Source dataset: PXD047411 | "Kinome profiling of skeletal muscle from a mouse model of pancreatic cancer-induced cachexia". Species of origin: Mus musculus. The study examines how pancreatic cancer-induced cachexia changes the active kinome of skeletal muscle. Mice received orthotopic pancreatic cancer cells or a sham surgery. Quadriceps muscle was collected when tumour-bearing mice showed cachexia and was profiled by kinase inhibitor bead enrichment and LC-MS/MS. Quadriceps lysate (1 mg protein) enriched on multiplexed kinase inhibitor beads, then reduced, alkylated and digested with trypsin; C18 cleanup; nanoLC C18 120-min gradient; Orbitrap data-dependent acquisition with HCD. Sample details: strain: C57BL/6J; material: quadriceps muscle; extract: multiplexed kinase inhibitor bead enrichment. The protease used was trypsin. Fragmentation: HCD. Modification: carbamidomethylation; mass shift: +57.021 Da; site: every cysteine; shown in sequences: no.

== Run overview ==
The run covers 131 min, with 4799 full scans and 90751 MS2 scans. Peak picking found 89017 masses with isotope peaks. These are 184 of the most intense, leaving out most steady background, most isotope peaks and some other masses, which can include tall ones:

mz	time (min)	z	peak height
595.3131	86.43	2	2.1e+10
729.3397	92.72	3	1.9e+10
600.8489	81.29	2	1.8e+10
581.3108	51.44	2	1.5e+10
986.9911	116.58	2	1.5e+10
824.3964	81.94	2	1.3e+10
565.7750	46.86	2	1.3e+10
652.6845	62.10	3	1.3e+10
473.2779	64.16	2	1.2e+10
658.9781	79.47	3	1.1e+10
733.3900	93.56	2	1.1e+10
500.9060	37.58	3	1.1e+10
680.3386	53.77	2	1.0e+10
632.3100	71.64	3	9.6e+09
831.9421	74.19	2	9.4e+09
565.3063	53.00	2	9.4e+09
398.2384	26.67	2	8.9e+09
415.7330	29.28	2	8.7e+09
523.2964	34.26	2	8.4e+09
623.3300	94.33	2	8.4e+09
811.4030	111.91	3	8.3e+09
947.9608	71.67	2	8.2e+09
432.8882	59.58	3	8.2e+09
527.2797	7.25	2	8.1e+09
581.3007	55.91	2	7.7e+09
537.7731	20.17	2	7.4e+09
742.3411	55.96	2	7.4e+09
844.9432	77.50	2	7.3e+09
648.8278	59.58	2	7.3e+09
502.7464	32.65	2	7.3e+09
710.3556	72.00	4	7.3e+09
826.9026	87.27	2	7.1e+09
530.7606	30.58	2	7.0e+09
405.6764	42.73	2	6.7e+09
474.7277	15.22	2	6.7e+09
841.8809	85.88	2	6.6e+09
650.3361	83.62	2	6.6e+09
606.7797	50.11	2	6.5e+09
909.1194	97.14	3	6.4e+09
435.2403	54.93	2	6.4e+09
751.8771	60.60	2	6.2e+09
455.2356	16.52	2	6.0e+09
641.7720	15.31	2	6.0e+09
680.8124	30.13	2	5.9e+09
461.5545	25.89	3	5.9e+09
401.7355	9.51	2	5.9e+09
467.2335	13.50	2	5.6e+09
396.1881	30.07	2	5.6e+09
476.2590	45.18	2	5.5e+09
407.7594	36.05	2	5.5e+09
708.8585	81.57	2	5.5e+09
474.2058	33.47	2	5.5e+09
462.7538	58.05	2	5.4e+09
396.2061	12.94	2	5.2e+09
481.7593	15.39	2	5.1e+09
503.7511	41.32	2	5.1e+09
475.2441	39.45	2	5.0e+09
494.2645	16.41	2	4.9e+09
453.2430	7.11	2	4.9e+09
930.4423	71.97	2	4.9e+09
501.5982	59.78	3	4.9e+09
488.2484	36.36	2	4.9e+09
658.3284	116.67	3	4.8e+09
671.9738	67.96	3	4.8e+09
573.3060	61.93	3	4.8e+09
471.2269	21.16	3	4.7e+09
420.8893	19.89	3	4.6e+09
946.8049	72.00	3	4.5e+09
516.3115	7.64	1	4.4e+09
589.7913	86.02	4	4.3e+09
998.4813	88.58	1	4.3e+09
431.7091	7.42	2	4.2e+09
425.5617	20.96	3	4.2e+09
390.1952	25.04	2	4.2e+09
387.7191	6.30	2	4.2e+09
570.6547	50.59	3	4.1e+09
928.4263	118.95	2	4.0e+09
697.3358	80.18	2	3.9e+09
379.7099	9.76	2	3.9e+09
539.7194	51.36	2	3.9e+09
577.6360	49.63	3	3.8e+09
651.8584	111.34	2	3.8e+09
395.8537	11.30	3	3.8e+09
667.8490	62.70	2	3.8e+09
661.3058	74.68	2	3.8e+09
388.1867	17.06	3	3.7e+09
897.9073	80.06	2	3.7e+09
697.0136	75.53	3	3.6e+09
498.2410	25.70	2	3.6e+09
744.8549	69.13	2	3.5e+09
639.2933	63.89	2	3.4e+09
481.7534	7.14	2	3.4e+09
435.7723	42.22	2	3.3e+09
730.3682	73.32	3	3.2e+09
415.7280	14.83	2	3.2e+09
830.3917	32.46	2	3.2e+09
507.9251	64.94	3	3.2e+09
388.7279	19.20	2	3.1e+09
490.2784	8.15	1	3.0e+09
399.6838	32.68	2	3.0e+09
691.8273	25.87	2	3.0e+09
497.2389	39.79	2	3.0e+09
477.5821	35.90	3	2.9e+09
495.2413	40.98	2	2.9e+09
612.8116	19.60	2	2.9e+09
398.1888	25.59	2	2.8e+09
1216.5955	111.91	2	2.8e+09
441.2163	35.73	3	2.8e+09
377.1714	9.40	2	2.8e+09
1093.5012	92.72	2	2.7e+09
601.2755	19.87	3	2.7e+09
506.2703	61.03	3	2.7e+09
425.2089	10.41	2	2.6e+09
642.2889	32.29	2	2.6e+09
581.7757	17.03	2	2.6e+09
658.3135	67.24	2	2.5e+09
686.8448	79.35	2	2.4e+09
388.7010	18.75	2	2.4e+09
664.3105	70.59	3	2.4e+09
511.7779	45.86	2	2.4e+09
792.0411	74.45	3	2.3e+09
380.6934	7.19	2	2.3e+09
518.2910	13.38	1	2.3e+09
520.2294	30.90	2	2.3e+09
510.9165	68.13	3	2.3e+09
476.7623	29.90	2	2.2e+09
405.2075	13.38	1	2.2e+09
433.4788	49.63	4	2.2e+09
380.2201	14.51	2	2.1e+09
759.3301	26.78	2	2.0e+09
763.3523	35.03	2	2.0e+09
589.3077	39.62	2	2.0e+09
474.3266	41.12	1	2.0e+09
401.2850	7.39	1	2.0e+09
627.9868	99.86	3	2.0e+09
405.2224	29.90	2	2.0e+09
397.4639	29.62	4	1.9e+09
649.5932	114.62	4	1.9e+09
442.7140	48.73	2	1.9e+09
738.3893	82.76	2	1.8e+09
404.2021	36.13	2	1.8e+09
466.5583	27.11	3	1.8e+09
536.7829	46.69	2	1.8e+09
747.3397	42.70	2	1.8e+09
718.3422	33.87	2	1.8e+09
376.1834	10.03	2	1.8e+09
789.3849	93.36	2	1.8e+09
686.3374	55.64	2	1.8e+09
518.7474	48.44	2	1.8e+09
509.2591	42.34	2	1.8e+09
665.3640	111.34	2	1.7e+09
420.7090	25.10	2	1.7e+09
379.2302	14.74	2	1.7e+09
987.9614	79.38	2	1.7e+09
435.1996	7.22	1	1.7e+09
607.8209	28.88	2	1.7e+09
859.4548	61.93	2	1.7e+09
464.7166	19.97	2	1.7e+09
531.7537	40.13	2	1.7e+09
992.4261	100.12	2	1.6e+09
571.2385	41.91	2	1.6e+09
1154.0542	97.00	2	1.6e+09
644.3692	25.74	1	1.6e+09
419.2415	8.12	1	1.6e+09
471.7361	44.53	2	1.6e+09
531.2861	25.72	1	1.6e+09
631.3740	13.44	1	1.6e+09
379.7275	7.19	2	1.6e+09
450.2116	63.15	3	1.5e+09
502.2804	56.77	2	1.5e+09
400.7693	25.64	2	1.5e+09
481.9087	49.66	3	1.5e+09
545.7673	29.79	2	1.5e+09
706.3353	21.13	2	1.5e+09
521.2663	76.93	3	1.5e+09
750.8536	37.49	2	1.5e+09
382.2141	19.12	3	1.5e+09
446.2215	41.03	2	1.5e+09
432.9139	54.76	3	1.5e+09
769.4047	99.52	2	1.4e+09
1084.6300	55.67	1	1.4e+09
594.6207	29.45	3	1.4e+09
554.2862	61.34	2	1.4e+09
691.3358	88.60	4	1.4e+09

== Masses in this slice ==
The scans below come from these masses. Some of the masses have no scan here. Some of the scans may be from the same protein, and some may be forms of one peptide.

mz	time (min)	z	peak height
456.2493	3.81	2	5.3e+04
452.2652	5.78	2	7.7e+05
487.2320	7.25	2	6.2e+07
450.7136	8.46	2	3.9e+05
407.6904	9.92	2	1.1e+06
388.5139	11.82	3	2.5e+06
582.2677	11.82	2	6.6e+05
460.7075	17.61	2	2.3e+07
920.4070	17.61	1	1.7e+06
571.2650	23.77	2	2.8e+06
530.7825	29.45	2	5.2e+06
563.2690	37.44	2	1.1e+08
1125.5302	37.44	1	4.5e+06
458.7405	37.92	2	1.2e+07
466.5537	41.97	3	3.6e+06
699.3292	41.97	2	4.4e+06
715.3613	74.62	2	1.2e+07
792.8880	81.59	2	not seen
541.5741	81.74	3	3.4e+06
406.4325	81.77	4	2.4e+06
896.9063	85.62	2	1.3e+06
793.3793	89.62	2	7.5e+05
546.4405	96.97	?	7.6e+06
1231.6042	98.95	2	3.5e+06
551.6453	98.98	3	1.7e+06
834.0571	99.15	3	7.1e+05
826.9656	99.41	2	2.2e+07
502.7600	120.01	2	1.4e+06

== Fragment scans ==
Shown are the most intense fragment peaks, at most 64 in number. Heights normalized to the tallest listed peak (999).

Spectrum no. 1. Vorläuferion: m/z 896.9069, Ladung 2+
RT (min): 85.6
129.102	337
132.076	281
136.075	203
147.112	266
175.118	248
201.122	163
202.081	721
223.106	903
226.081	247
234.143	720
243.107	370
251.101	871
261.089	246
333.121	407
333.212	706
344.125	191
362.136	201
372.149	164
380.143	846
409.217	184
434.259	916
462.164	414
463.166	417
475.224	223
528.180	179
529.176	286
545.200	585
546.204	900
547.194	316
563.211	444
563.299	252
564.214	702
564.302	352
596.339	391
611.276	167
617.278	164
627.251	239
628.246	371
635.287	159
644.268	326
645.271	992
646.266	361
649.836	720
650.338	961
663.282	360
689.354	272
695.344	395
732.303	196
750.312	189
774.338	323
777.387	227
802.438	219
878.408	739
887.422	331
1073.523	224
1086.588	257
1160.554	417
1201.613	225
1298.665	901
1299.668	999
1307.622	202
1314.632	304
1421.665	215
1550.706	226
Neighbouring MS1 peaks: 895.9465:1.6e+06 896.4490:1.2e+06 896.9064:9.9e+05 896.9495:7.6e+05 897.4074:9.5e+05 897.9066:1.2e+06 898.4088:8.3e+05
Fragment annotation:
* 175.12 = y1
* 409.22 = y3
* 611.28 = y5
* 774.34 = y6
* 887.42 = y7
* 1073.52 = y9
* 1160.55 = y10
* 1307.62 = y11
* 1421.67 = y12
* 1550.71 = y13
* 243.11 = b2
* 372.15 = b3
* 226.08 = b2-17
* 136.08 = immonium Y
Match: NQENFSSVLYSDSFR
Certainty: highly likely
Lower-ranked matches: none close
Protein: a variant or close relative of Nebulin (Neb, A0A571BF58)

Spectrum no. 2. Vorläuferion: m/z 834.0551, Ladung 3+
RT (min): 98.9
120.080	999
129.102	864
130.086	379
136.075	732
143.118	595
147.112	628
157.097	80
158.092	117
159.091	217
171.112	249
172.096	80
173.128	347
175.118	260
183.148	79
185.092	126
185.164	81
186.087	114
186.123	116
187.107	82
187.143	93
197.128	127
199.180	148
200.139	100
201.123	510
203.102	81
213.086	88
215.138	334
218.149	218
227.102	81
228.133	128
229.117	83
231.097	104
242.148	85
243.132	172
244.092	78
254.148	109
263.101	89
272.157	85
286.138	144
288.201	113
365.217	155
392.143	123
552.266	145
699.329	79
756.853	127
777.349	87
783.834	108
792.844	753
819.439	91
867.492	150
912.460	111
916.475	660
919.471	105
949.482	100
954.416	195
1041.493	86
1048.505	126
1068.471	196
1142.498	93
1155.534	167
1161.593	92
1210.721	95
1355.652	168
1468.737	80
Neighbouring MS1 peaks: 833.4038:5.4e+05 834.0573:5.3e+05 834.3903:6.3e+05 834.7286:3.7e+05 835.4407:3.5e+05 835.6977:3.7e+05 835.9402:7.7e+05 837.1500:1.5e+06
Fragment annotation:
* 147.11 = y1
* 218.15 = y2
* 365.22 = y3
* 916.48 = y8
* 171.11 = b2
* 272.16 = b3
* 129.10 = y1-18
* 130.09 = y1-17
* 200.14 = y2-18
* 201.12 = y2-17
* 254.15 = b3-18
* 143.12 = a2
* 552.27 = internal PPEVE
* 699.33 = internal PPEVEF
* 120.08 = immonium F
Match: GLTEQQTQFTSLPDPPEVEFAK + a potassium ion in place of a proton (+37.956 Da) (site open)
Certainty: about even
Lower-ranked matches: none close
Protein: Nebulin (Neb, A0A571BF58), if the peptide is right

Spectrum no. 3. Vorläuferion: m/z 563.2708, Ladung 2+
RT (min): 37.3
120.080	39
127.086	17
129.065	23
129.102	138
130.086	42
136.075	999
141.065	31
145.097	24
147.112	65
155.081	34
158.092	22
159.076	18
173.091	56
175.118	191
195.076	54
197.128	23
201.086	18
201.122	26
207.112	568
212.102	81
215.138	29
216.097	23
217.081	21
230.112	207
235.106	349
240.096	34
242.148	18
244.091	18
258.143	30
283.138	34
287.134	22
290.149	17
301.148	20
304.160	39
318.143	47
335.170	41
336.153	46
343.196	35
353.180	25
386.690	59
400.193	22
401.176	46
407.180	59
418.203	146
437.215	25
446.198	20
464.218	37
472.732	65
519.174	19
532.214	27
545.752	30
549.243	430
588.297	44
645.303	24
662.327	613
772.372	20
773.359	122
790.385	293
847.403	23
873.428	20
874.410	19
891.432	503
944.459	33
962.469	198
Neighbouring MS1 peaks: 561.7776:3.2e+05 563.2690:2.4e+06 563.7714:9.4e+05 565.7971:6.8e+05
Fragment annotation:
* 175.12 = y1
* 304.16 = y2
* 418.20 = y3
* 549.24 = y4
* 662.33 = y5
* 790.39 = y6
* 891.43 = y7
* 962.47 = y8
* 235.11 = b2
* 336.15 = b3
* 158.09 = y1-17
* 287.13 = y2-17
* 400.19 = y3-18
* 401.18 = y3-17
* 532.21 = y4-17
* 645.30 = y5-17
* 772.37 = y6-18
* 773.36 = y6-17
* 386.69 = y6-18(2+)
* 873.43 = y7-18
* 874.41 = y7-17
* 437.22 = y7-18(2+)
* 944.46 = y8-18
* 472.73 = y8-18(2+)
* 318.14 = b3-18
* 446.20 = b4-18
* 207.11 = a2
* 145.10 = internal AT-28
* 155.08 = internal AT-18
* 173.09 = internal AT
* 212.10 = internal TQ-18
* 216.10 = internal NE-28
* 230.11 = internal TQ
* 242.15 = internal QL
* 244.09 = internal NE
* 283.14 = internal ATQ-18
* 301.15 = internal ATQ
* 343.20 = internal TQL
* 136.08 = immonium Y
Match: YATQLMNER
Certainty: almost certain
Lower-ranked matches: none close
Protein: a variant or close relative of Nebulin (Neb, A0A571BF58)

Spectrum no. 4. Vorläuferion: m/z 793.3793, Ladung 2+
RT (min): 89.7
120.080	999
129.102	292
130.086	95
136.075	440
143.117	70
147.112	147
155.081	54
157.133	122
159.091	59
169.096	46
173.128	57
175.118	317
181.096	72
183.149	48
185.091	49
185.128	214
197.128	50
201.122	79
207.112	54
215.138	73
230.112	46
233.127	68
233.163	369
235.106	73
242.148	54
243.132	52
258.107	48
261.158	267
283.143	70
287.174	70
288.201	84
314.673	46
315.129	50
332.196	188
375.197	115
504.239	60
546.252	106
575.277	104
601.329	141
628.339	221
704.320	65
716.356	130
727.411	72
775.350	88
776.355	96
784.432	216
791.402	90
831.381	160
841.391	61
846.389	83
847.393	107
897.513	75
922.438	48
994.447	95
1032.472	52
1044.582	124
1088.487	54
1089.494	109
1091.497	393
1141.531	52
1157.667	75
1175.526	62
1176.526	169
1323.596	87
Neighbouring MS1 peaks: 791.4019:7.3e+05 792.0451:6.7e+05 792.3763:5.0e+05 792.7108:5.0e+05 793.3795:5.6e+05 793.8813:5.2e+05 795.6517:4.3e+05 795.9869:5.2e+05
Fragment annotation:
* 175.12 = y1
* 288.20 = y2
* 601.33 = y5
* 716.36 = y6
* 831.38 = y7
* 994.45 = y8
* 1091.50 = y9
* 546.25 = y9(2+)
* 185.13 = b2
* 332.20 = b3
* 157.13 = a2
* 185.09 = internal SP
* 215.14 = internal EL-28
* 233.16 = internal LF-28
* 243.13 = internal EL
* 261.16 = internal LF
* 120.08 = immonium F
* 136.08 = immonium Y
Match: ALFYPYN[+0.9840]DSPELR
Certainty: almost certain
Lower-ranked matches: none close
Protein: Nebulin (Neb, A0A571BF58)

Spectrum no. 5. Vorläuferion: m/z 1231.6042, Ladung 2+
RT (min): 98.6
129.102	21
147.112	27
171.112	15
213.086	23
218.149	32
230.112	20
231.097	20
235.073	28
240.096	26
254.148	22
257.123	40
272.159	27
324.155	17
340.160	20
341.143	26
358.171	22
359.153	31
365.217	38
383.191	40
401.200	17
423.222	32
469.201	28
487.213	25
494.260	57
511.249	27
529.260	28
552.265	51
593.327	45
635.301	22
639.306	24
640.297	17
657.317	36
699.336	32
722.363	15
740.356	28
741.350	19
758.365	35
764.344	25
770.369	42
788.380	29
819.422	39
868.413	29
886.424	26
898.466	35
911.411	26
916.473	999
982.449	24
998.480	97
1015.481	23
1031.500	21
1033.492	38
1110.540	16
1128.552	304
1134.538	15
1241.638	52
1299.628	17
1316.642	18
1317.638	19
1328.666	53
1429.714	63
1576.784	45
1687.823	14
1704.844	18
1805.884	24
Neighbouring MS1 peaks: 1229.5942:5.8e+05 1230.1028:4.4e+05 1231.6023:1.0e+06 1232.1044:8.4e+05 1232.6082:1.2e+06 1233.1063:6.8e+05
Fragment annotation:
* 147.11 = y1
* 218.15 = y2
* 365.22 = y3
* 494.26 = y4
* 593.33 = y5
* 722.36 = y6
* 819.42 = y7
* 916.47 = y8
* 1031.50 = y9
* 1128.55 = y10
* 1241.64 = y11
* 1328.67 = y12
* 1429.71 = y13
* 1576.78 = y14
* 1704.84 = y15
* 1805.88 = y16
* 171.11 = b2
* 272.16 = b3
* 401.20 = b4
* 529.26 = b5
* 657.32 = b6
* 758.37 = b7
* 886.42 = b8
* 1033.49 = b9
* 1134.54 = b10
* 129.10 = y1-18
* 898.47 = y8-18
* 1110.54 = y10-18
* 1687.82 = y15-17
* 254.15 = b3-18
* 383.19 = b4-18
* 511.25 = b5-18
* 639.31 = b6-18
* 640.30 = b6-17
* 740.36 = b7-18
* 868.41 = b8-18
* 1015.48 = b9-18
* 1316.64 = b12-18
* 1317.64 = b12-17
* 213.09 = internal PD
* 230.11 = internal QT
* 231.10 = internal TE
* 257.12 = internal QQ
* 324.16 = internal PPE
* 340.16 = internal QQT-18
* 341.14 = internal TEQ-18
* 358.17 = internal QQT
* 359.15 = internal TEQ
* 423.22 = internal LPDP
* 487.21 = internal TEQQ
* 552.27 = internal PPEVE
* 635.30 = internal PDPPEV
* 699.34 = internal PPEVEF
Match: GLTEQQTQFTSLPDPPEVEFAK
Certainty: almost certain
Lower-ranked matches: none close
Protein: Nebulin (Neb, A0A571BF58)

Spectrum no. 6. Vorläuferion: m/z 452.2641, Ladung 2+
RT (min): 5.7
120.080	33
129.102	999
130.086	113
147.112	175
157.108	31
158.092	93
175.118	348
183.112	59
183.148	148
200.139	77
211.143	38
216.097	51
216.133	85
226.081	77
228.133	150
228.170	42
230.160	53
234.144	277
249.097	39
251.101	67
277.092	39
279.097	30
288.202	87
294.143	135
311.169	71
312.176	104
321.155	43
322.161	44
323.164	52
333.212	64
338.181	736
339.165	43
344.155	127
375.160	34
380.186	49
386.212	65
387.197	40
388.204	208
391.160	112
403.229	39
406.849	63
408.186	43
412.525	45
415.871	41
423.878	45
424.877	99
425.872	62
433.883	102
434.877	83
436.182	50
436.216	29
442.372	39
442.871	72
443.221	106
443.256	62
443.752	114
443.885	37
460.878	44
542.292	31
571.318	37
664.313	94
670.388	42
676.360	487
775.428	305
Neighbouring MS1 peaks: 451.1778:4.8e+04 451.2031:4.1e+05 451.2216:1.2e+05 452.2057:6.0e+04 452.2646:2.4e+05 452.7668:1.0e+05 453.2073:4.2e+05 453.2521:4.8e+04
Fragment annotation:
* 147.11 = y1
* 234.14 = y2
* 333.21 = y3
* 676.36 = y6
* 775.43 = y7
* 228.17 = b2
* 443.26 = b4
* 571.32 = b5
* 670.39 = b6
* 129.10 = y1-18
* 130.09 = y1-17
* 216.13 = y2-18
* 211.14 = b2-17
* 443.75 = precursor-17(2+)
* 344.16 = internal SQQ
* 443.22 = internal VSQQ
Match: KVSQQVSK
Certainty: about even
Lower-ranked matches: KVTNQVSK (about even)
The fragments do not clearly separate these candidates.
Protein: Nebulin (Neb, A0A571BF58), if the peptide is right

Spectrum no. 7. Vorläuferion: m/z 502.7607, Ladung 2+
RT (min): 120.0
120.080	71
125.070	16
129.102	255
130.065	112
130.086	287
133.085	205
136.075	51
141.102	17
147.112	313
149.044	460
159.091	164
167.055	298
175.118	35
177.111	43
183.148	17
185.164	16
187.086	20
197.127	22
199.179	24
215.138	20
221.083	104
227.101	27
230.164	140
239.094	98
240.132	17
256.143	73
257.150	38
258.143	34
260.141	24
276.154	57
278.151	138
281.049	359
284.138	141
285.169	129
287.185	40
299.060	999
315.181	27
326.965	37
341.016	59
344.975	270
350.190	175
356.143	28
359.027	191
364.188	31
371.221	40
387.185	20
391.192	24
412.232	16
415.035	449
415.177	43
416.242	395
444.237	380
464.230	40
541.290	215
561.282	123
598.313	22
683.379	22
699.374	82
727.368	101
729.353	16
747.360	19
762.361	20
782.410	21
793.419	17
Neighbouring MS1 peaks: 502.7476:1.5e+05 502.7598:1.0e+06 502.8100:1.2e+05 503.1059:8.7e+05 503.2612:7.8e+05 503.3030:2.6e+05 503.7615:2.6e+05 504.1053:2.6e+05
Fragment annotation:
* 147.11 = y1
* 278.15 = y2
* 464.23 = y3
* 561.28 = y4
* 444.24 = b4
* 541.29 = b5
* 727.37 = b6
* 364.19 = b6(2+)
* 129.10 = y1-18
* 130.09 = y1-17
* 260.14 = y2-18
* 699.37 = a6
* 415.18 = internal PWM
* 159.09 = immonium W
Match: KSDLPWMK
Certainty: highly likely
Lower-ranked matches: none close
Protein: a variant or close relative of Nebulin (Neb, A0A571BF58)

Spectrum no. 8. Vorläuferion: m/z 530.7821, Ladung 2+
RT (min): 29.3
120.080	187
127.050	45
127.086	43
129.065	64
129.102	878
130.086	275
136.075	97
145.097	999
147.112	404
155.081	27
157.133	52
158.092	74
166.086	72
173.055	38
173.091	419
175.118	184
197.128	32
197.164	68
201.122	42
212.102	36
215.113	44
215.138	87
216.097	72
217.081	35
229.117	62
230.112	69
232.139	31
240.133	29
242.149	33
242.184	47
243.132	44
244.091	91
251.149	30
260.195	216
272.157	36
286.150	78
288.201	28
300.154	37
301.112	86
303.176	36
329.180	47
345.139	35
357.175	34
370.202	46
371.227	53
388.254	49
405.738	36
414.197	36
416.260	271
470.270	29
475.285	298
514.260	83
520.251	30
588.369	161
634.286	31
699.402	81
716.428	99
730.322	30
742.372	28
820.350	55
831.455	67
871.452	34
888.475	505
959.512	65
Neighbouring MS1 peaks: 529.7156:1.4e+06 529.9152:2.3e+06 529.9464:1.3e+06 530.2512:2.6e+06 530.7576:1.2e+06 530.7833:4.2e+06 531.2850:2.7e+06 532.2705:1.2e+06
Fragment annotation:
* 147.11 = y1
* 260.20 = y2
* 388.25 = y3
* 475.29 = y4
* 588.37 = y5
* 716.43 = y6
* 831.46 = y7
* 888.48 = y8
* 959.51 = y9
* 173.09 = b2
* 230.11 = b3
* 345.14 = b4
* 129.10 = y1-18
* 130.09 = y1-17
* 242.18 = y2-18
* 371.23 = y3-17
* 699.40 = y6-17
* 871.45 = y8-17
* 155.08 = b2-18
* 212.10 = b3-18
* 145.10 = a2
* 129.07 = internal AG
* 173.06 = internal GD
* 201.12 = internal IS
* 216.10 = internal SQ
* 242.15 = internal QI
* 244.09 = internal DQ
* 301.11 = internal GDQ
* 329.18 = internal QIS
* 357.18 = internal DQI
* 414.20 = internal GDQI
Match: TAGDQISQIK
Certainty: almost certain
Lower-ranked matches: none close
Protein: a variant or close relative of Nebulin (Neb, A0A571BF58)

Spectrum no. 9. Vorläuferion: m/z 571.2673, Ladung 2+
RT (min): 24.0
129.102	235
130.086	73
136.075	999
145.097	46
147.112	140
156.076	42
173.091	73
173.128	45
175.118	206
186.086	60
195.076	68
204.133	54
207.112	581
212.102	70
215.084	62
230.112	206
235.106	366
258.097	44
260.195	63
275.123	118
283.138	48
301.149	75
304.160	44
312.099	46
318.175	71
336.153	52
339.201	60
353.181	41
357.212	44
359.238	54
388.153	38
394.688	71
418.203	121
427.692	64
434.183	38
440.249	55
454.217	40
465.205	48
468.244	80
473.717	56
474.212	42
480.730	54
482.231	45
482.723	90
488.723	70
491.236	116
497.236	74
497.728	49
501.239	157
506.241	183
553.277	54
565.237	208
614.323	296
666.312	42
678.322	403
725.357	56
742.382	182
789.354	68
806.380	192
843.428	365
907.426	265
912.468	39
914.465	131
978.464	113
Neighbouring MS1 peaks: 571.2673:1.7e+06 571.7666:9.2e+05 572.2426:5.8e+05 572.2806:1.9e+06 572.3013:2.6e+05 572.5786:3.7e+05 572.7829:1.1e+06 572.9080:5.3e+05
Against scan 3, this peptide measures about 15.99 Da heavier. The peaks in common include that scan's b2, b3, y1, y2 and y3. Shifted by that mass: scan 3's y4 to 565.24, y5 to 678.32, y6 to 806.38, y7 to 907.43, y8 to 978.46.
Fragment annotation:
* 175.12 = y1
* 304.16 = y2
* 418.20 = y3
* 565.24 = y4
* 678.32 = y5
* 806.38 = y6
* 907.43 = y7
* 454.22 = y7(2+)
* 978.46 = y8
* 235.11 = b2
* 336.15 = b3
* 501.24 = y4-64
* 614.32 = y5-64
* 742.38 = y6-64
* 789.35 = y6-17
* 394.69 = y6-18(2+)
* 843.43 = y7-64
* 914.47 = y8-64
* 480.73 = y8-18(2+)
* 207.11 = a2
* 145.10 = internal AT-28
* 173.09 = internal AT
* 212.10 = internal TQ-18
* 230.11 = internal TQ
* 283.14 = internal ATQ-18
* 301.15 = internal ATQ
* 136.08 = immonium Y
Match: YATQLM[+15.9949]NER
Certainty: almost certain
Lower-ranked matches: none close
Protein: a variant or close relative of Nebulin (Neb, A0A571BF58)

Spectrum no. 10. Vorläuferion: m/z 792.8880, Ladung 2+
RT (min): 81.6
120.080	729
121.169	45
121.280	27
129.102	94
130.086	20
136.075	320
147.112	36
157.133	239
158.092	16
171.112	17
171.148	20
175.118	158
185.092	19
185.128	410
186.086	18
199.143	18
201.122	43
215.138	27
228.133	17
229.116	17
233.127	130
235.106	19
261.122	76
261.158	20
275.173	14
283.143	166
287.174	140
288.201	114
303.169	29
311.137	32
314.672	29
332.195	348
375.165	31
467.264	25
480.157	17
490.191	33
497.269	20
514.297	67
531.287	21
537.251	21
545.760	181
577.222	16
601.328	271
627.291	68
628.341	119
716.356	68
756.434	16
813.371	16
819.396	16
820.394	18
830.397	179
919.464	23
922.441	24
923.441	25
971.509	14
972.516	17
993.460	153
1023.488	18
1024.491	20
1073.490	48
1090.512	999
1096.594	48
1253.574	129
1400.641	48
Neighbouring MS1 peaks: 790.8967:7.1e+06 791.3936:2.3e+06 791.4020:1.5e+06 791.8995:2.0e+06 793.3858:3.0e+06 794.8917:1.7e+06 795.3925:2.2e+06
Relative to scan 4, the neutral mass is about 0.98 Da lighter. Recurring here: scan 4's b2, b3, y1, y2, y5 and y6. Shifted by that mass, divided by the ion's charge: that scan's y7 to 830.40, y8 to 993.46, y9 to 1090.51, y9(2+) to 545.76.
Fragment annotation:
* 175.12 = y1
* 288.20 = y2
* 514.30 = y4
* 601.33 = y5
* 716.36 = y6
* 830.40 = y7
* 993.46 = y8
* 1090.51 = y9
* 545.76 = y9(2+)
* 1253.57 = y10
* 627.29 = y10(2+)
* 1400.64 = y11
* 185.13 = b2
* 332.20 = b3
* 158.09 = y1-17
* 497.27 = y4-17
* 813.37 = y7-17
* 1073.49 = y9-17
* 537.25 = y9-17(2+)
* 157.13 = a2
* 185.09 = internal SP
* 233.13 = internal YP-28
* 261.12 = internal YP
* 261.16 = internal LF
* 283.14 = internal FY-28
* 311.14 = internal FY
* 375.17 = internal PYN
* 490.19 = internal PYND
* 577.22 = internal PYNDS
* 120.08 = immonium F
* 136.08 = immonium Y
Match: ALFYPYNDSPELR
Certainty: almost certain
Lower-ranked matches: none close
Protein: Nebulin (Neb, A0A571BF58)
Further peaks fit a co-eluting peptide: KDLYANNVMSGGTTMYPGIADR, 3+, precursor 792.04. Ions: y5 531.29, y6 628.34, b7 819.40, y8 922.44, y9 1023.49

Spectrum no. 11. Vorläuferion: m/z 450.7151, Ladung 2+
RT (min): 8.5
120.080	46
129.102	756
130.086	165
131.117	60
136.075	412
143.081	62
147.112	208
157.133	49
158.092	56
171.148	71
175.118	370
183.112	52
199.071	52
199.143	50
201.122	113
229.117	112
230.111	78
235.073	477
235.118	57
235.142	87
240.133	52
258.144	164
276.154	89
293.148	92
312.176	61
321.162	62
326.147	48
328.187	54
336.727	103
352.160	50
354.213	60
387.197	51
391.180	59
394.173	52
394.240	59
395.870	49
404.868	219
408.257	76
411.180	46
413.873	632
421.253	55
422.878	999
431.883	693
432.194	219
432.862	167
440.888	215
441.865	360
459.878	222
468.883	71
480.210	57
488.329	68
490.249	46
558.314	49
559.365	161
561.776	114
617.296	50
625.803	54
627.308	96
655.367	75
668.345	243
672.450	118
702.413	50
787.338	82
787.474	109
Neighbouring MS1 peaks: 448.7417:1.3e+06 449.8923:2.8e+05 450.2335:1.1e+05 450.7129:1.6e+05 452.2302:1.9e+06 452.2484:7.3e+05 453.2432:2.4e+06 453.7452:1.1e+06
Fragment annotation:
* 147.11 = y1
* 276.15 = y2
* 391.18 = y3
* 490.25 = y4
* 627.31 = y5
* 787.34 = y6
* 394.17 = y6(2+)
* 411.18 = b3
* 129.10 = y1-18
* 130.09 = y1-17
* 258.14 = y2-18
Match: ICHVDEK
Certainty: highly likely
Lower-ranked matches: none close
Protein: Nebulin (Neb, A0A571BF58)

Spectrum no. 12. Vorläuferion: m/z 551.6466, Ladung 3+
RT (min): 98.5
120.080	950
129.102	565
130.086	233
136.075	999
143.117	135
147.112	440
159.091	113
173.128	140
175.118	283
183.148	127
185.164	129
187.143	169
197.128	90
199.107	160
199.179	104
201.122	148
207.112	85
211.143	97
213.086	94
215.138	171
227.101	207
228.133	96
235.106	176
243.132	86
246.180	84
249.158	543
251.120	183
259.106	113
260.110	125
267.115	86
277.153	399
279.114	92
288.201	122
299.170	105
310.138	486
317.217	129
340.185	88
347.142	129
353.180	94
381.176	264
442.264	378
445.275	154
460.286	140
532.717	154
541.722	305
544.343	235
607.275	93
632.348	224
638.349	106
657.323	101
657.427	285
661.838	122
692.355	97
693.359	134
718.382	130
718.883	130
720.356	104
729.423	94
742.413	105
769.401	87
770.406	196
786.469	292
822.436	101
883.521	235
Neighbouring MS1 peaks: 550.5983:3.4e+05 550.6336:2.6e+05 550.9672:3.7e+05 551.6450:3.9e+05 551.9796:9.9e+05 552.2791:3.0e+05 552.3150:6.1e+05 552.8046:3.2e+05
Fragment annotation:
* 147.11 = y1
* 246.18 = y2
* 317.22 = y3
* 445.28 = y4
* 544.34 = y5
* 657.43 = y6
* 786.47 = y7
* 883.52 = y8
* 442.26 = y8(2+)
* 632.35 = y12(2+)
* 277.15 = b2
* 770.41 = b7
* 129.10 = y1-18
* 130.09 = y1-17
* 249.16 = a2
* 742.41 = a7
* 299.17 = internal VQA
* 310.14 = internal PPD
* 340.19 = internal PEL
* 381.18 = internal PPDA
* 638.35 = internal PELVQA
* 136.08 = immonium Y
Match: YLLPPDAPELVQAVK
Certainty: almost certain
Lower-ranked matches: none close
Protein: Nebulin (Neb, A0A571BF58)

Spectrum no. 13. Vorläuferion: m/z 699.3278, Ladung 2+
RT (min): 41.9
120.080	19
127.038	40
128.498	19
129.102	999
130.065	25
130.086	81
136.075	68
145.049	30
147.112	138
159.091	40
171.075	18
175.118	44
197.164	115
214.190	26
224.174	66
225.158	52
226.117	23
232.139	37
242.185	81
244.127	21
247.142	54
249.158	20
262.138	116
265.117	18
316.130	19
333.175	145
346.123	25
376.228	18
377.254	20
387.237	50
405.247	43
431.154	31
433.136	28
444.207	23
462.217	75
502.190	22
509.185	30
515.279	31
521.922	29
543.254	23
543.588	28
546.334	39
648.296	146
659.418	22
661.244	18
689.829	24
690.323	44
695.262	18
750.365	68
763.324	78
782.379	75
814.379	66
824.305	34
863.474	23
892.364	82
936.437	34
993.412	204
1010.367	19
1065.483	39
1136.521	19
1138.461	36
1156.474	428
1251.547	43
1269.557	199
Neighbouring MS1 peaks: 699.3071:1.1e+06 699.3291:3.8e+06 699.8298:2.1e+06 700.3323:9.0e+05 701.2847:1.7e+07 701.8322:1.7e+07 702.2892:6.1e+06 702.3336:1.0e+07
Fragment annotation:
* 147.11 = y1
* 262.14 = y2
* 333.18 = y3
* 462.22 = y4
* 648.30 = y5
* 763.32 = y6
* 892.36 = y7
* 993.41 = y8
* 1156.47 = y9
* 1269.56 = y10
* 242.19 = b2
* 405.25 = b3
* 750.37 = b6
* 936.44 = b7
* 1065.48 = b8
* 1136.52 = b9
* 1251.55 = b10
* 129.10 = y1-18
* 130.09 = y1-17
* 244.13 = y2-18
* 444.21 = y4-18
* 1138.46 = y9-18
* 224.17 = b2-18
* 225.16 = b2-17
* 387.24 = b3-18
* 214.19 = a2
* 377.25 = a3
* 690.32 = precursor-18(2+)
* 265.12 = internal YT
* 316.13 = internal WE
* 346.12 = internal TED
* 431.15 = internal EDW
* 502.19 = internal DWEA
* 509.19 = internal YTED
* 136.08 = immonium Y
* 159.09 = immonium W
Match: KLYTEDWEADK
Certainty: almost certain
Lower-ranked matches: none close
Protein: Nebulin (Neb, A0A571BF58)

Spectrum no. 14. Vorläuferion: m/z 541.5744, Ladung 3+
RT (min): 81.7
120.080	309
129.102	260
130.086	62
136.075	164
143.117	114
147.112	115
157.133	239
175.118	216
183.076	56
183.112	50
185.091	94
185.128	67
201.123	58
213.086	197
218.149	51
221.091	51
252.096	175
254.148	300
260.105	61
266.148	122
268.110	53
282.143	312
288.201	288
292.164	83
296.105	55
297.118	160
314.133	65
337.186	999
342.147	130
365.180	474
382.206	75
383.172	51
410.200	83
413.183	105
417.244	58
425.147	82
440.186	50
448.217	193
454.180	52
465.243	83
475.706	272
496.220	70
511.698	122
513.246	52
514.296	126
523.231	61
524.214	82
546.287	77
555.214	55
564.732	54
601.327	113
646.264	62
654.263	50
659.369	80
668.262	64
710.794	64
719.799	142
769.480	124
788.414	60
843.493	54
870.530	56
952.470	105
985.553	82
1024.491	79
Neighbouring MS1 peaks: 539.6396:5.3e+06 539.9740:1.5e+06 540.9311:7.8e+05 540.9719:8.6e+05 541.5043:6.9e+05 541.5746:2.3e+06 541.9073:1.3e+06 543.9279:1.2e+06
Compared with scan 10, the neutral mass is about 37.94 Da heavier. Recurring here: scan 10's b2, y1, y2, y4 and y5. Moved by the same mass, divided by the ion's charge: that scan's y9(2+) to 564.73, y10(2+) to 646.26.
Fragment annotation:
* 175.12 = y1
* 288.20 = y2
* 417.24 = y3
* 514.30 = y4
* 601.33 = y5
* 564.73 = y9(2+)
* 646.26 = y10(2+)
* 719.80 = y11(2+)
* 185.13 = b2
* 292.16 = y5-18(2+)
* 710.79 = y11-18(2+)
* 157.13 = a2
* 314.13 = internal SPE
* 120.08 = immonium F
* 136.08 = immonium Y
Match: ALFYPYNDSPELR, carrying a calcium ion in place of two protons (+37.947 Da) at an undetermined site
Certainty: highly likely
Lower-ranked matches: none close
Protein: Nebulin (Neb, A0A571BF58)

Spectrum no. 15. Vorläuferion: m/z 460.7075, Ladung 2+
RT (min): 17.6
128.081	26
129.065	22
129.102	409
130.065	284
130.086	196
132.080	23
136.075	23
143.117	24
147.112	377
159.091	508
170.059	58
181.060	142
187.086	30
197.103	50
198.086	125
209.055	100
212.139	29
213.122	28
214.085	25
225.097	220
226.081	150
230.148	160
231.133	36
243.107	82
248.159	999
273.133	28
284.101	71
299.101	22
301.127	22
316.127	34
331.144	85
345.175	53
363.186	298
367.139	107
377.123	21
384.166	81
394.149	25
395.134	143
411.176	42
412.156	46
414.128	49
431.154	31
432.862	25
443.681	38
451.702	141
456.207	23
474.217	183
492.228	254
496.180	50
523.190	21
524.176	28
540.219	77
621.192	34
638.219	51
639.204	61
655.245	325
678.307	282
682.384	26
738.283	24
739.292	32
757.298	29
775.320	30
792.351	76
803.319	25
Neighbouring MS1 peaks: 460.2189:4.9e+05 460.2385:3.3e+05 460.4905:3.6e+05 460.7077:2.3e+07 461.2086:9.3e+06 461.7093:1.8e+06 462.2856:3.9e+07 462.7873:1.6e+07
Fragment annotation:
* 147.11 = y1
* 248.16 = y2
* 363.19 = y3
* 492.23 = y4
* 678.31 = y5
* 792.35 = y6
* 243.11 = b2
* 129.10 = y1-18
* 130.09 = y1-17
* 230.15 = y2-18
* 231.13 = y2-17
* 345.18 = y3-18
* 474.22 = y4-18
* 331.14 = y5-17(2+)
* 775.32 = y6-17
* 225.10 = b2-18
* 226.08 = b2-17
* 411.18 = b3-18
* 412.16 = b3-17
* 540.22 = b4-18
* 655.25 = b5-18
* 451.70 = precursor-18(2+)
* 273.13 = internal NW-28
* 301.13 = internal NW
* 316.13 = internal WE
* 431.15 = internal WED
* 159.09 = immonium W
Match: QNWEDTK
Certainty: almost certain
Lower-ranked matches: none close
Protein: Nebulin (Neb, A0A571BF58)

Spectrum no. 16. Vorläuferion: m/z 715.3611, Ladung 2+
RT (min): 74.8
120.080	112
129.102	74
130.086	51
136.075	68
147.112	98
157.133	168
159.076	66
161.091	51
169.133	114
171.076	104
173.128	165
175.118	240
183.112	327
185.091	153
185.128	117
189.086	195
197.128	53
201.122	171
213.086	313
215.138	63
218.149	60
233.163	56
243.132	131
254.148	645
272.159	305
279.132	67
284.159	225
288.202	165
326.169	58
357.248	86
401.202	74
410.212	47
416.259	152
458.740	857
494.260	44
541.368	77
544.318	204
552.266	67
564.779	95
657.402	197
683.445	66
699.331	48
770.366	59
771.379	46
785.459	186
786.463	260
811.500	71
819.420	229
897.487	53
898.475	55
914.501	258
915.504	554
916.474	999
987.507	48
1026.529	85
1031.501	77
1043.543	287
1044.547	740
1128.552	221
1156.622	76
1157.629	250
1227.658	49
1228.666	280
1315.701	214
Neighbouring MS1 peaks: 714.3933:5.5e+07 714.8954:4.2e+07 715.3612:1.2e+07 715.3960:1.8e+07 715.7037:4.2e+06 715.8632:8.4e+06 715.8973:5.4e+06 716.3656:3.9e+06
Against scan 5, this peptide measures about 1032.49 Da lighter. Shared peaks include scan 5's y1, y2, y4, y7, y8, y9 and y10.
Fragment annotation:
* 147.11 = y1
* 218.15 = y2
* 494.26 = y4
* 819.42 = y7
* 410.21 = y7(2+)
* 916.47 = y8
* 458.74 = y8(2+)
* 1031.50 = y9
* 1128.55 = y10
* 564.78 = y10(2+)
* 189.09 = b2
* 129.10 = y1-18
* 130.09 = y1-17
* 201.12 = y2-17
* 171.08 = b2-18
* 284.16 = b3-18
* 161.09 = a2
* 326.17 = internal LPD
* 552.27 = internal PPEVE
* 699.33 = internal PPEVEF
* 120.08 = immonium F
Match: TSLPDPPEVEFAK
Certainty: almost certain
Lower-ranked matches: none close
Protein: Nebulin (Neb, A0A571BF58)

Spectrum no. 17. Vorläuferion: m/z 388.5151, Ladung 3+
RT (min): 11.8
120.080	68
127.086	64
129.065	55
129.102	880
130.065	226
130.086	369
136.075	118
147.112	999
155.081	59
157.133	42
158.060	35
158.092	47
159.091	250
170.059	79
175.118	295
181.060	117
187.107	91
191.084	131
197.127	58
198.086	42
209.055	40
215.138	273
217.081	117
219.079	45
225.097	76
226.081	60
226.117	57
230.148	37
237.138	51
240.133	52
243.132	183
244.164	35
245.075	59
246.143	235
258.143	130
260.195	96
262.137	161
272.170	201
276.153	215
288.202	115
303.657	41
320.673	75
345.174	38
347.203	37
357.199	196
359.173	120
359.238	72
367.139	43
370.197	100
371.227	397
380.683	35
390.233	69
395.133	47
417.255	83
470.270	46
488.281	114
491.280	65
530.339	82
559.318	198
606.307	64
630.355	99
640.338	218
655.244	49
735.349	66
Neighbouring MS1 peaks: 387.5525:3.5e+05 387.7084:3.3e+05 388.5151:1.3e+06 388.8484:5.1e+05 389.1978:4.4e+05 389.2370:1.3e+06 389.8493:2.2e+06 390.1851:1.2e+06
Compared with scan 15, this peptide measures about 243.12 Da heavier. Recurring here: scan 15's y1. Moved by the same mass: that scan's y2 to 491.28 (y4 here), y3 to 606.31 (y5 here), y4 to 735.35 (y6 here).
Fragment annotation:
* 147.11 = y1
* 262.14 = y2
* 390.23 = y3
* 491.28 = y4
* 246.14 = y4(2+)
* 606.31 = y5
* 303.66 = y5(2+)
* 735.35 = y6
* 129.10 = y1-18
* 130.09 = y1-17
* 187.11 = y3-17(2+)
* 237.14 = y4-18(2+)
* 359.17 = y6-18(2+)
* 225.10 = b2-18
* 226.08 = b2-17
* 655.24 = b5-18
* 345.17 = internal DTK
* 159.09 = immonium W
Match: QNWEDTKDK
Certainty: almost certain
Lower-ranked matches: none close
Protein: Nebulin (Neb, A0A571BF58)

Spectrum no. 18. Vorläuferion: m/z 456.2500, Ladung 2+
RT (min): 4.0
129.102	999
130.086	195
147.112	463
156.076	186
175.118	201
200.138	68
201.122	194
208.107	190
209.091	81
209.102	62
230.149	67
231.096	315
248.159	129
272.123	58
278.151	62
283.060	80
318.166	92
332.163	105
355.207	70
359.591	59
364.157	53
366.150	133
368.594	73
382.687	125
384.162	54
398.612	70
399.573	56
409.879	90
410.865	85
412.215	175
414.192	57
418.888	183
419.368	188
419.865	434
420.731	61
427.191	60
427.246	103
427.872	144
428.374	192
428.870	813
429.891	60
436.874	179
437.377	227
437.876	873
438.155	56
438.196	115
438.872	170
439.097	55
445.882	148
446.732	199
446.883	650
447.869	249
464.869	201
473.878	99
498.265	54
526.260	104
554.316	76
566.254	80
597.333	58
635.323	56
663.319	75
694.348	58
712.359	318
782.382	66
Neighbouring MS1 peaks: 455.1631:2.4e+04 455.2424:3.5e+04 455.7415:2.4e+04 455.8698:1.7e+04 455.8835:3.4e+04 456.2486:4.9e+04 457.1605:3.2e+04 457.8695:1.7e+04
Fragment annotation:
* 147.11 = y1
* 355.21 = y3
* 597.33 = y5
* 712.36 = y6
* 420.73 = y7(2+)
* 200.14 = b2
* 694.35 = b6
* 129.10 = y1-18
* 130.09 = y1-17
* 201.12 = y2-17
* 412.22 = y7-17(2+)
Match: AKDIEHAK
Certainty: almost certain
Lower-ranked matches: none close
Protein: Nebulin (Neb, A0A571BF58)

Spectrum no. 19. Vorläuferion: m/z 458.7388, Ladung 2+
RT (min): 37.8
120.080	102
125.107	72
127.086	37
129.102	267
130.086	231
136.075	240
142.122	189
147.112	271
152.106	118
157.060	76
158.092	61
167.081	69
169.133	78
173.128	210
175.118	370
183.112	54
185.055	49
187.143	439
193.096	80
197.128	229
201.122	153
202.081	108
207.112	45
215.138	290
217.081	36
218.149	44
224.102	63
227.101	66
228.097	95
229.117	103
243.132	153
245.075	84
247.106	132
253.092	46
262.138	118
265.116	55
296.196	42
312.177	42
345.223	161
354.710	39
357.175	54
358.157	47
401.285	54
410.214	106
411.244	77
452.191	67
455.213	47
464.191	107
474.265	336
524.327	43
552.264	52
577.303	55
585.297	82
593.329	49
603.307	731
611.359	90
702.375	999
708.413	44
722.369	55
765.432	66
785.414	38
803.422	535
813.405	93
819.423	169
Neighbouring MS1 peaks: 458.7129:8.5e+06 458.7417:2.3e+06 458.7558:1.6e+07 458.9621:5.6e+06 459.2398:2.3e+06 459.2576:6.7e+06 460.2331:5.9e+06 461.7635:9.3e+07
Relative to scan 16, this peptide measures about 513.24 Da lighter. Shared peaks include scan 16's y1, y2, y7 and y7(2+).
Fragment annotation:
* 147.11 = y1
* 218.15 = y2
* 593.33 = y5
* 722.37 = y6
* 819.42 = y7
* 410.21 = y7(2+)
* 552.26 = b5
* 129.10 = y1-18
* 130.09 = y1-17
* 201.12 = y2-17
* 120.08 = immonium F
Match: PPEVEFAK
Certainty: highly likely
Lower-ranked matches: none close
Protein: Nebulin (Neb, A0A571BF58)

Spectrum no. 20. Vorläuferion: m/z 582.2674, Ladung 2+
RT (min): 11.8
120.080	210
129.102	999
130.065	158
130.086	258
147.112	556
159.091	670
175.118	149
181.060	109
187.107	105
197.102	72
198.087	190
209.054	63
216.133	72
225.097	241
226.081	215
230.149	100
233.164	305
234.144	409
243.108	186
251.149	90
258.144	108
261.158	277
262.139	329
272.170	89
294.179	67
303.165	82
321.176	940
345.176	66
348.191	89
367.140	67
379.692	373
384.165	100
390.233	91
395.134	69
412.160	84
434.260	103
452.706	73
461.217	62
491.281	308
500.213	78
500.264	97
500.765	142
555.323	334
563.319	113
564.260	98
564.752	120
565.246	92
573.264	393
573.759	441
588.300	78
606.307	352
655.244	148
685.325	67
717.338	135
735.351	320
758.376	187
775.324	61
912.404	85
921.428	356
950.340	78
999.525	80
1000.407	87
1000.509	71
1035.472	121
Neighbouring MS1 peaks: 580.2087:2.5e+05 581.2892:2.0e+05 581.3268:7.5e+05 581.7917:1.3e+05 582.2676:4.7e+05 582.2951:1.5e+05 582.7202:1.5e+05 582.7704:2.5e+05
Same neutral mass as scan 17, in a different charge state and at about the same time. Shared peaks include scan 17's y1, y2, y3, y4, y5 and y6.
Fragment annotation:
* 147.11 = y1
* 262.14 = y2
* 390.23 = y3
* 491.28 = y4
* 606.31 = y5
* 735.35 = y6
* 921.43 = y7
* 461.22 = y7(2+)
* 1035.47 = y8
* 243.11 = b2
* 129.10 = y1-18
* 130.09 = y1-17
* 588.30 = y5-18
* 717.34 = y6-18
* 452.71 = y7-17(2+)
* 225.10 = b2-18
* 226.08 = b2-17
* 412.16 = b3-17
* 655.24 = b5-18
* 500.21 = b8-18(2+)
* 573.26 = precursor-18(2+)
* 573.76 = precursor-17(2+)
* 230.15 = internal TK
* 345.18 = internal DTK
* 159.09 = immonium W
Match: QNWEDTKDK
Certainty: almost certain
Lower-ranked matches: none close
Protein: Nebulin (Neb, A0A571BF58)

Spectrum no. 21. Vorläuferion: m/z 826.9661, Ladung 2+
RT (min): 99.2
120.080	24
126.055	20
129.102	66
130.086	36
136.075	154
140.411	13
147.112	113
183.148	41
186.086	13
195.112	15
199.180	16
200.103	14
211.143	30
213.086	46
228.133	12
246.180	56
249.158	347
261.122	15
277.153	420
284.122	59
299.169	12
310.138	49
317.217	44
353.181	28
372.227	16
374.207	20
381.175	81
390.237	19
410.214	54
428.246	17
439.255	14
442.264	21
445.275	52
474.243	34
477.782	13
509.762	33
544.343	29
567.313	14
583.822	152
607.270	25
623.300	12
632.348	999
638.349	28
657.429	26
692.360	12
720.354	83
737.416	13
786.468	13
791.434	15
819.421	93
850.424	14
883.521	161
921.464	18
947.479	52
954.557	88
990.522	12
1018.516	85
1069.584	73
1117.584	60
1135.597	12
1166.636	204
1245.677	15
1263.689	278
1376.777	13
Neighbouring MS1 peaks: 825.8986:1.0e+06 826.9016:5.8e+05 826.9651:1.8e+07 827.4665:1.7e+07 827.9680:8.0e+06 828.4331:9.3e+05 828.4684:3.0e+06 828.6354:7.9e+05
The same neutral mass as scan 12, in a different charge state. The peaks in common include that scan's y3, y4, y5, y6, y7, y8, y8(2+) and y12(2+).
Fragment annotation:
* 147.11 = y1
* 246.18 = y2
* 317.22 = y3
* 445.28 = y4
* 544.34 = y5
* 657.43 = y6
* 786.47 = y7
* 883.52 = y8
* 442.26 = y8(2+)
* 954.56 = y9
* 477.78 = y9(2+)
* 1069.58 = y10
* 1166.64 = y11
* 583.82 = y11(2+)
* 1263.69 = y12
* 632.35 = y12(2+)
* 1376.78 = y13
* 277.15 = b2
* 390.24 = b3
* 129.10 = y1-18
* 130.09 = y1-17
* 428.25 = y4-17
* 1245.68 = y12-18
* 372.23 = b3-18
* 249.16 = a2
* 183.15 = internal LP-28
* 195.11 = internal PP
* 200.10 = internal QA
* 211.14 = internal LP
* 213.09 = internal PD
* 228.13 = internal VQ
* 284.12 = internal PDA
* 299.17 = internal VQA
* 310.14 = internal PPD
* 381.18 = internal PPDA
* 439.26 = internal PELV
* 567.31 = internal PELVQ
* 607.27 = internal PPDAPE
* 623.30 = internal PDAPEL
* 638.35 = internal PELVQA
* 136.08 = immonium Y
Match: YLLPPDAPELVQAVK
Certainty: almost certain
Lower-ranked matches: none close
Protein: Nebulin (Neb, A0A571BF58)

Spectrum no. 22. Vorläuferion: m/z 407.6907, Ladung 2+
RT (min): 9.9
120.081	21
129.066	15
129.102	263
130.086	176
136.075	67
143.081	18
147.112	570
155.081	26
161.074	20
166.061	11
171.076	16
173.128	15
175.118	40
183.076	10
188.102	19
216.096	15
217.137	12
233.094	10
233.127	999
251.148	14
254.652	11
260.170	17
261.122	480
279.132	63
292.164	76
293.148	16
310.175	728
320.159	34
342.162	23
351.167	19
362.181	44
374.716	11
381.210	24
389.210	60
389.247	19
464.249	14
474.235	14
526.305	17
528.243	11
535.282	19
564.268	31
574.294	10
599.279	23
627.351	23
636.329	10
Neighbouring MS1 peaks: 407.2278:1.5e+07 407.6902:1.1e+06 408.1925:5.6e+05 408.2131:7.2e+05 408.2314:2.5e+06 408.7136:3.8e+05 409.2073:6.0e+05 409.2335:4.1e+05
Fragment annotation:
* 147.11 = y1
* 381.21 = y3
* 528.24 = y4
* 599.28 = y5
* 216.10 = b2
* 129.10 = y1-18
* 130.09 = y1-17
* 464.25 = y4-64
* 535.28 = y5-64
* 636.33 = y6-64
* 188.10 = a2
* 120.08 = immonium F
Match: NTAM[+15.9949]FSK
Certainty: highly likely
Lower-ranked matches: none close
Protein: Nebulin (Neb, A0A571BF58)

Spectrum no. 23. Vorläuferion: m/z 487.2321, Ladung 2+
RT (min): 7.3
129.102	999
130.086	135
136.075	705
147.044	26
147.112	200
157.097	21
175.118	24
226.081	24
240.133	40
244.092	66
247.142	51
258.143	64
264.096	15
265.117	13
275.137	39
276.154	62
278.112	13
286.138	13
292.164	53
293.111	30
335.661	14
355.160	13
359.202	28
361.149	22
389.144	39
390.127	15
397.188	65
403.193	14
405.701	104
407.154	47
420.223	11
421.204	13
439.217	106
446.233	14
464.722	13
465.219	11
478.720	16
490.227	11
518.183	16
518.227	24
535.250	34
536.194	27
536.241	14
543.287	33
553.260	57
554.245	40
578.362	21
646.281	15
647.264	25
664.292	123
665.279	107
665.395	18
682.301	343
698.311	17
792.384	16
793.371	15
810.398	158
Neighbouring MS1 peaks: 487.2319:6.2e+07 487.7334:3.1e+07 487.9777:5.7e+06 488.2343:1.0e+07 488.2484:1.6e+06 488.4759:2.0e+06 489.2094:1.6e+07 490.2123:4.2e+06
Fragment annotation:
* 147.11 = y1
* 276.15 = y2
* 439.22 = y3
* 554.25 = y4
* 682.30 = y5
* 810.40 = y6
* 405.70 = y6(2+)
* 292.16 = b2
* 420.22 = b3
* 535.25 = b4
* 698.31 = b5
* 129.10 = y1-18
* 130.09 = y1-17
* 258.14 = y2-18
* 421.20 = y3-18
* 664.29 = y5-18
* 665.28 = y5-17
* 792.38 = y6-18
* 793.37 = y6-17
* 397.19 = y6-17(2+)
* 275.14 = b2-17
* 403.19 = b3-17
* 518.23 = b4-17
* 478.72 = precursor-17(2+)
* 244.09 = internal QD
* 265.12 = internal YE-28
* 293.11 = internal YE
* 407.15 = internal QDY
* 536.19 = internal QDYE
* 136.08 = immonium Y
Match: YKQDYEK
Certainty: highly likely
Lower-ranked matches: none close

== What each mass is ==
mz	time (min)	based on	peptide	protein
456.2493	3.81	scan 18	AKDIEHAK	Neb
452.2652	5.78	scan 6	KVSQQVSK (uncertain)	Neb, if the peptide is right
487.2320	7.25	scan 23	YKQDYEK	-
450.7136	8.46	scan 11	ICHVDEK	Neb
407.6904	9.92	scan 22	NTAM[+15.9949]FSK	Neb
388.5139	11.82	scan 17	QNWEDTKDK	Neb
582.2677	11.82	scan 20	QNWEDTKDK	Neb
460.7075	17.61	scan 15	QNWEDTK	Neb
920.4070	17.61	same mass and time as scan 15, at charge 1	QNWEDTK	Neb
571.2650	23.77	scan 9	YATQLM[+15.9949]NER	a variant or close relative of Neb
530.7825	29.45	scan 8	TAGDQISQIK	a variant or close relative of Neb
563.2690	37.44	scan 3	YATQLMNER	a variant or close relative of Neb
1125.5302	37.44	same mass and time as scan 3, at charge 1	YATQLMNER	a variant or close relative of Neb
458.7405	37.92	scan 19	PPEVEFAK	Neb
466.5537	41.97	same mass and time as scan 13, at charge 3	KLYTEDWEADK	Neb
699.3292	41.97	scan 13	KLYTEDWEADK	Neb
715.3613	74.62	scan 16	TSLPDPPEVEFAK	Neb
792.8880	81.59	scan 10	ALFYPYNDSPELR	Neb
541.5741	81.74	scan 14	ALFYPYNDSPELR with a calcium ion in place of two protons (+37.947 Da) (unlocalised)	Neb
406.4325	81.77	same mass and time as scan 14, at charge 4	ALFYPYNDSPELR with a calcium ion in place of two protons (+37.947 Da); the site is not settled	Neb
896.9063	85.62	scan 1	NQENFSSVLYSDSFR	a variant or close relative of Neb
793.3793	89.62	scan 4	ALFYPYN[+0.9840]DSPELR	Neb
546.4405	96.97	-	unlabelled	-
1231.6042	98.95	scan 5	GLTEQQTQFTSLPDPPEVEFAK	Neb
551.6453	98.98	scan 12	YLLPPDAPELVQAVK	Neb
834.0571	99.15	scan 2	GLTEQQTQFTSLPDPPEVEFAK, carrying a potassium ion in place of a proton (+37.956 Da) at an undetermined site (only a guess)	Neb, if the peptide is right
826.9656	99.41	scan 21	YLLPPDAPELVQAVK	Neb
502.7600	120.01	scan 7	KSDLPWMK	a variant or close relative of Neb

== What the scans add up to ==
- Scans 1, 3, 4, 5, 7, 8, 9, 10, 11, 12, 13, 14, 15, 16, 17, 18, 19, 20, 21 and 22: 15 peptides of Nebulin (Neb, A0A571BF58) or of its close relatives. Scans 2 and 6 may belong here too.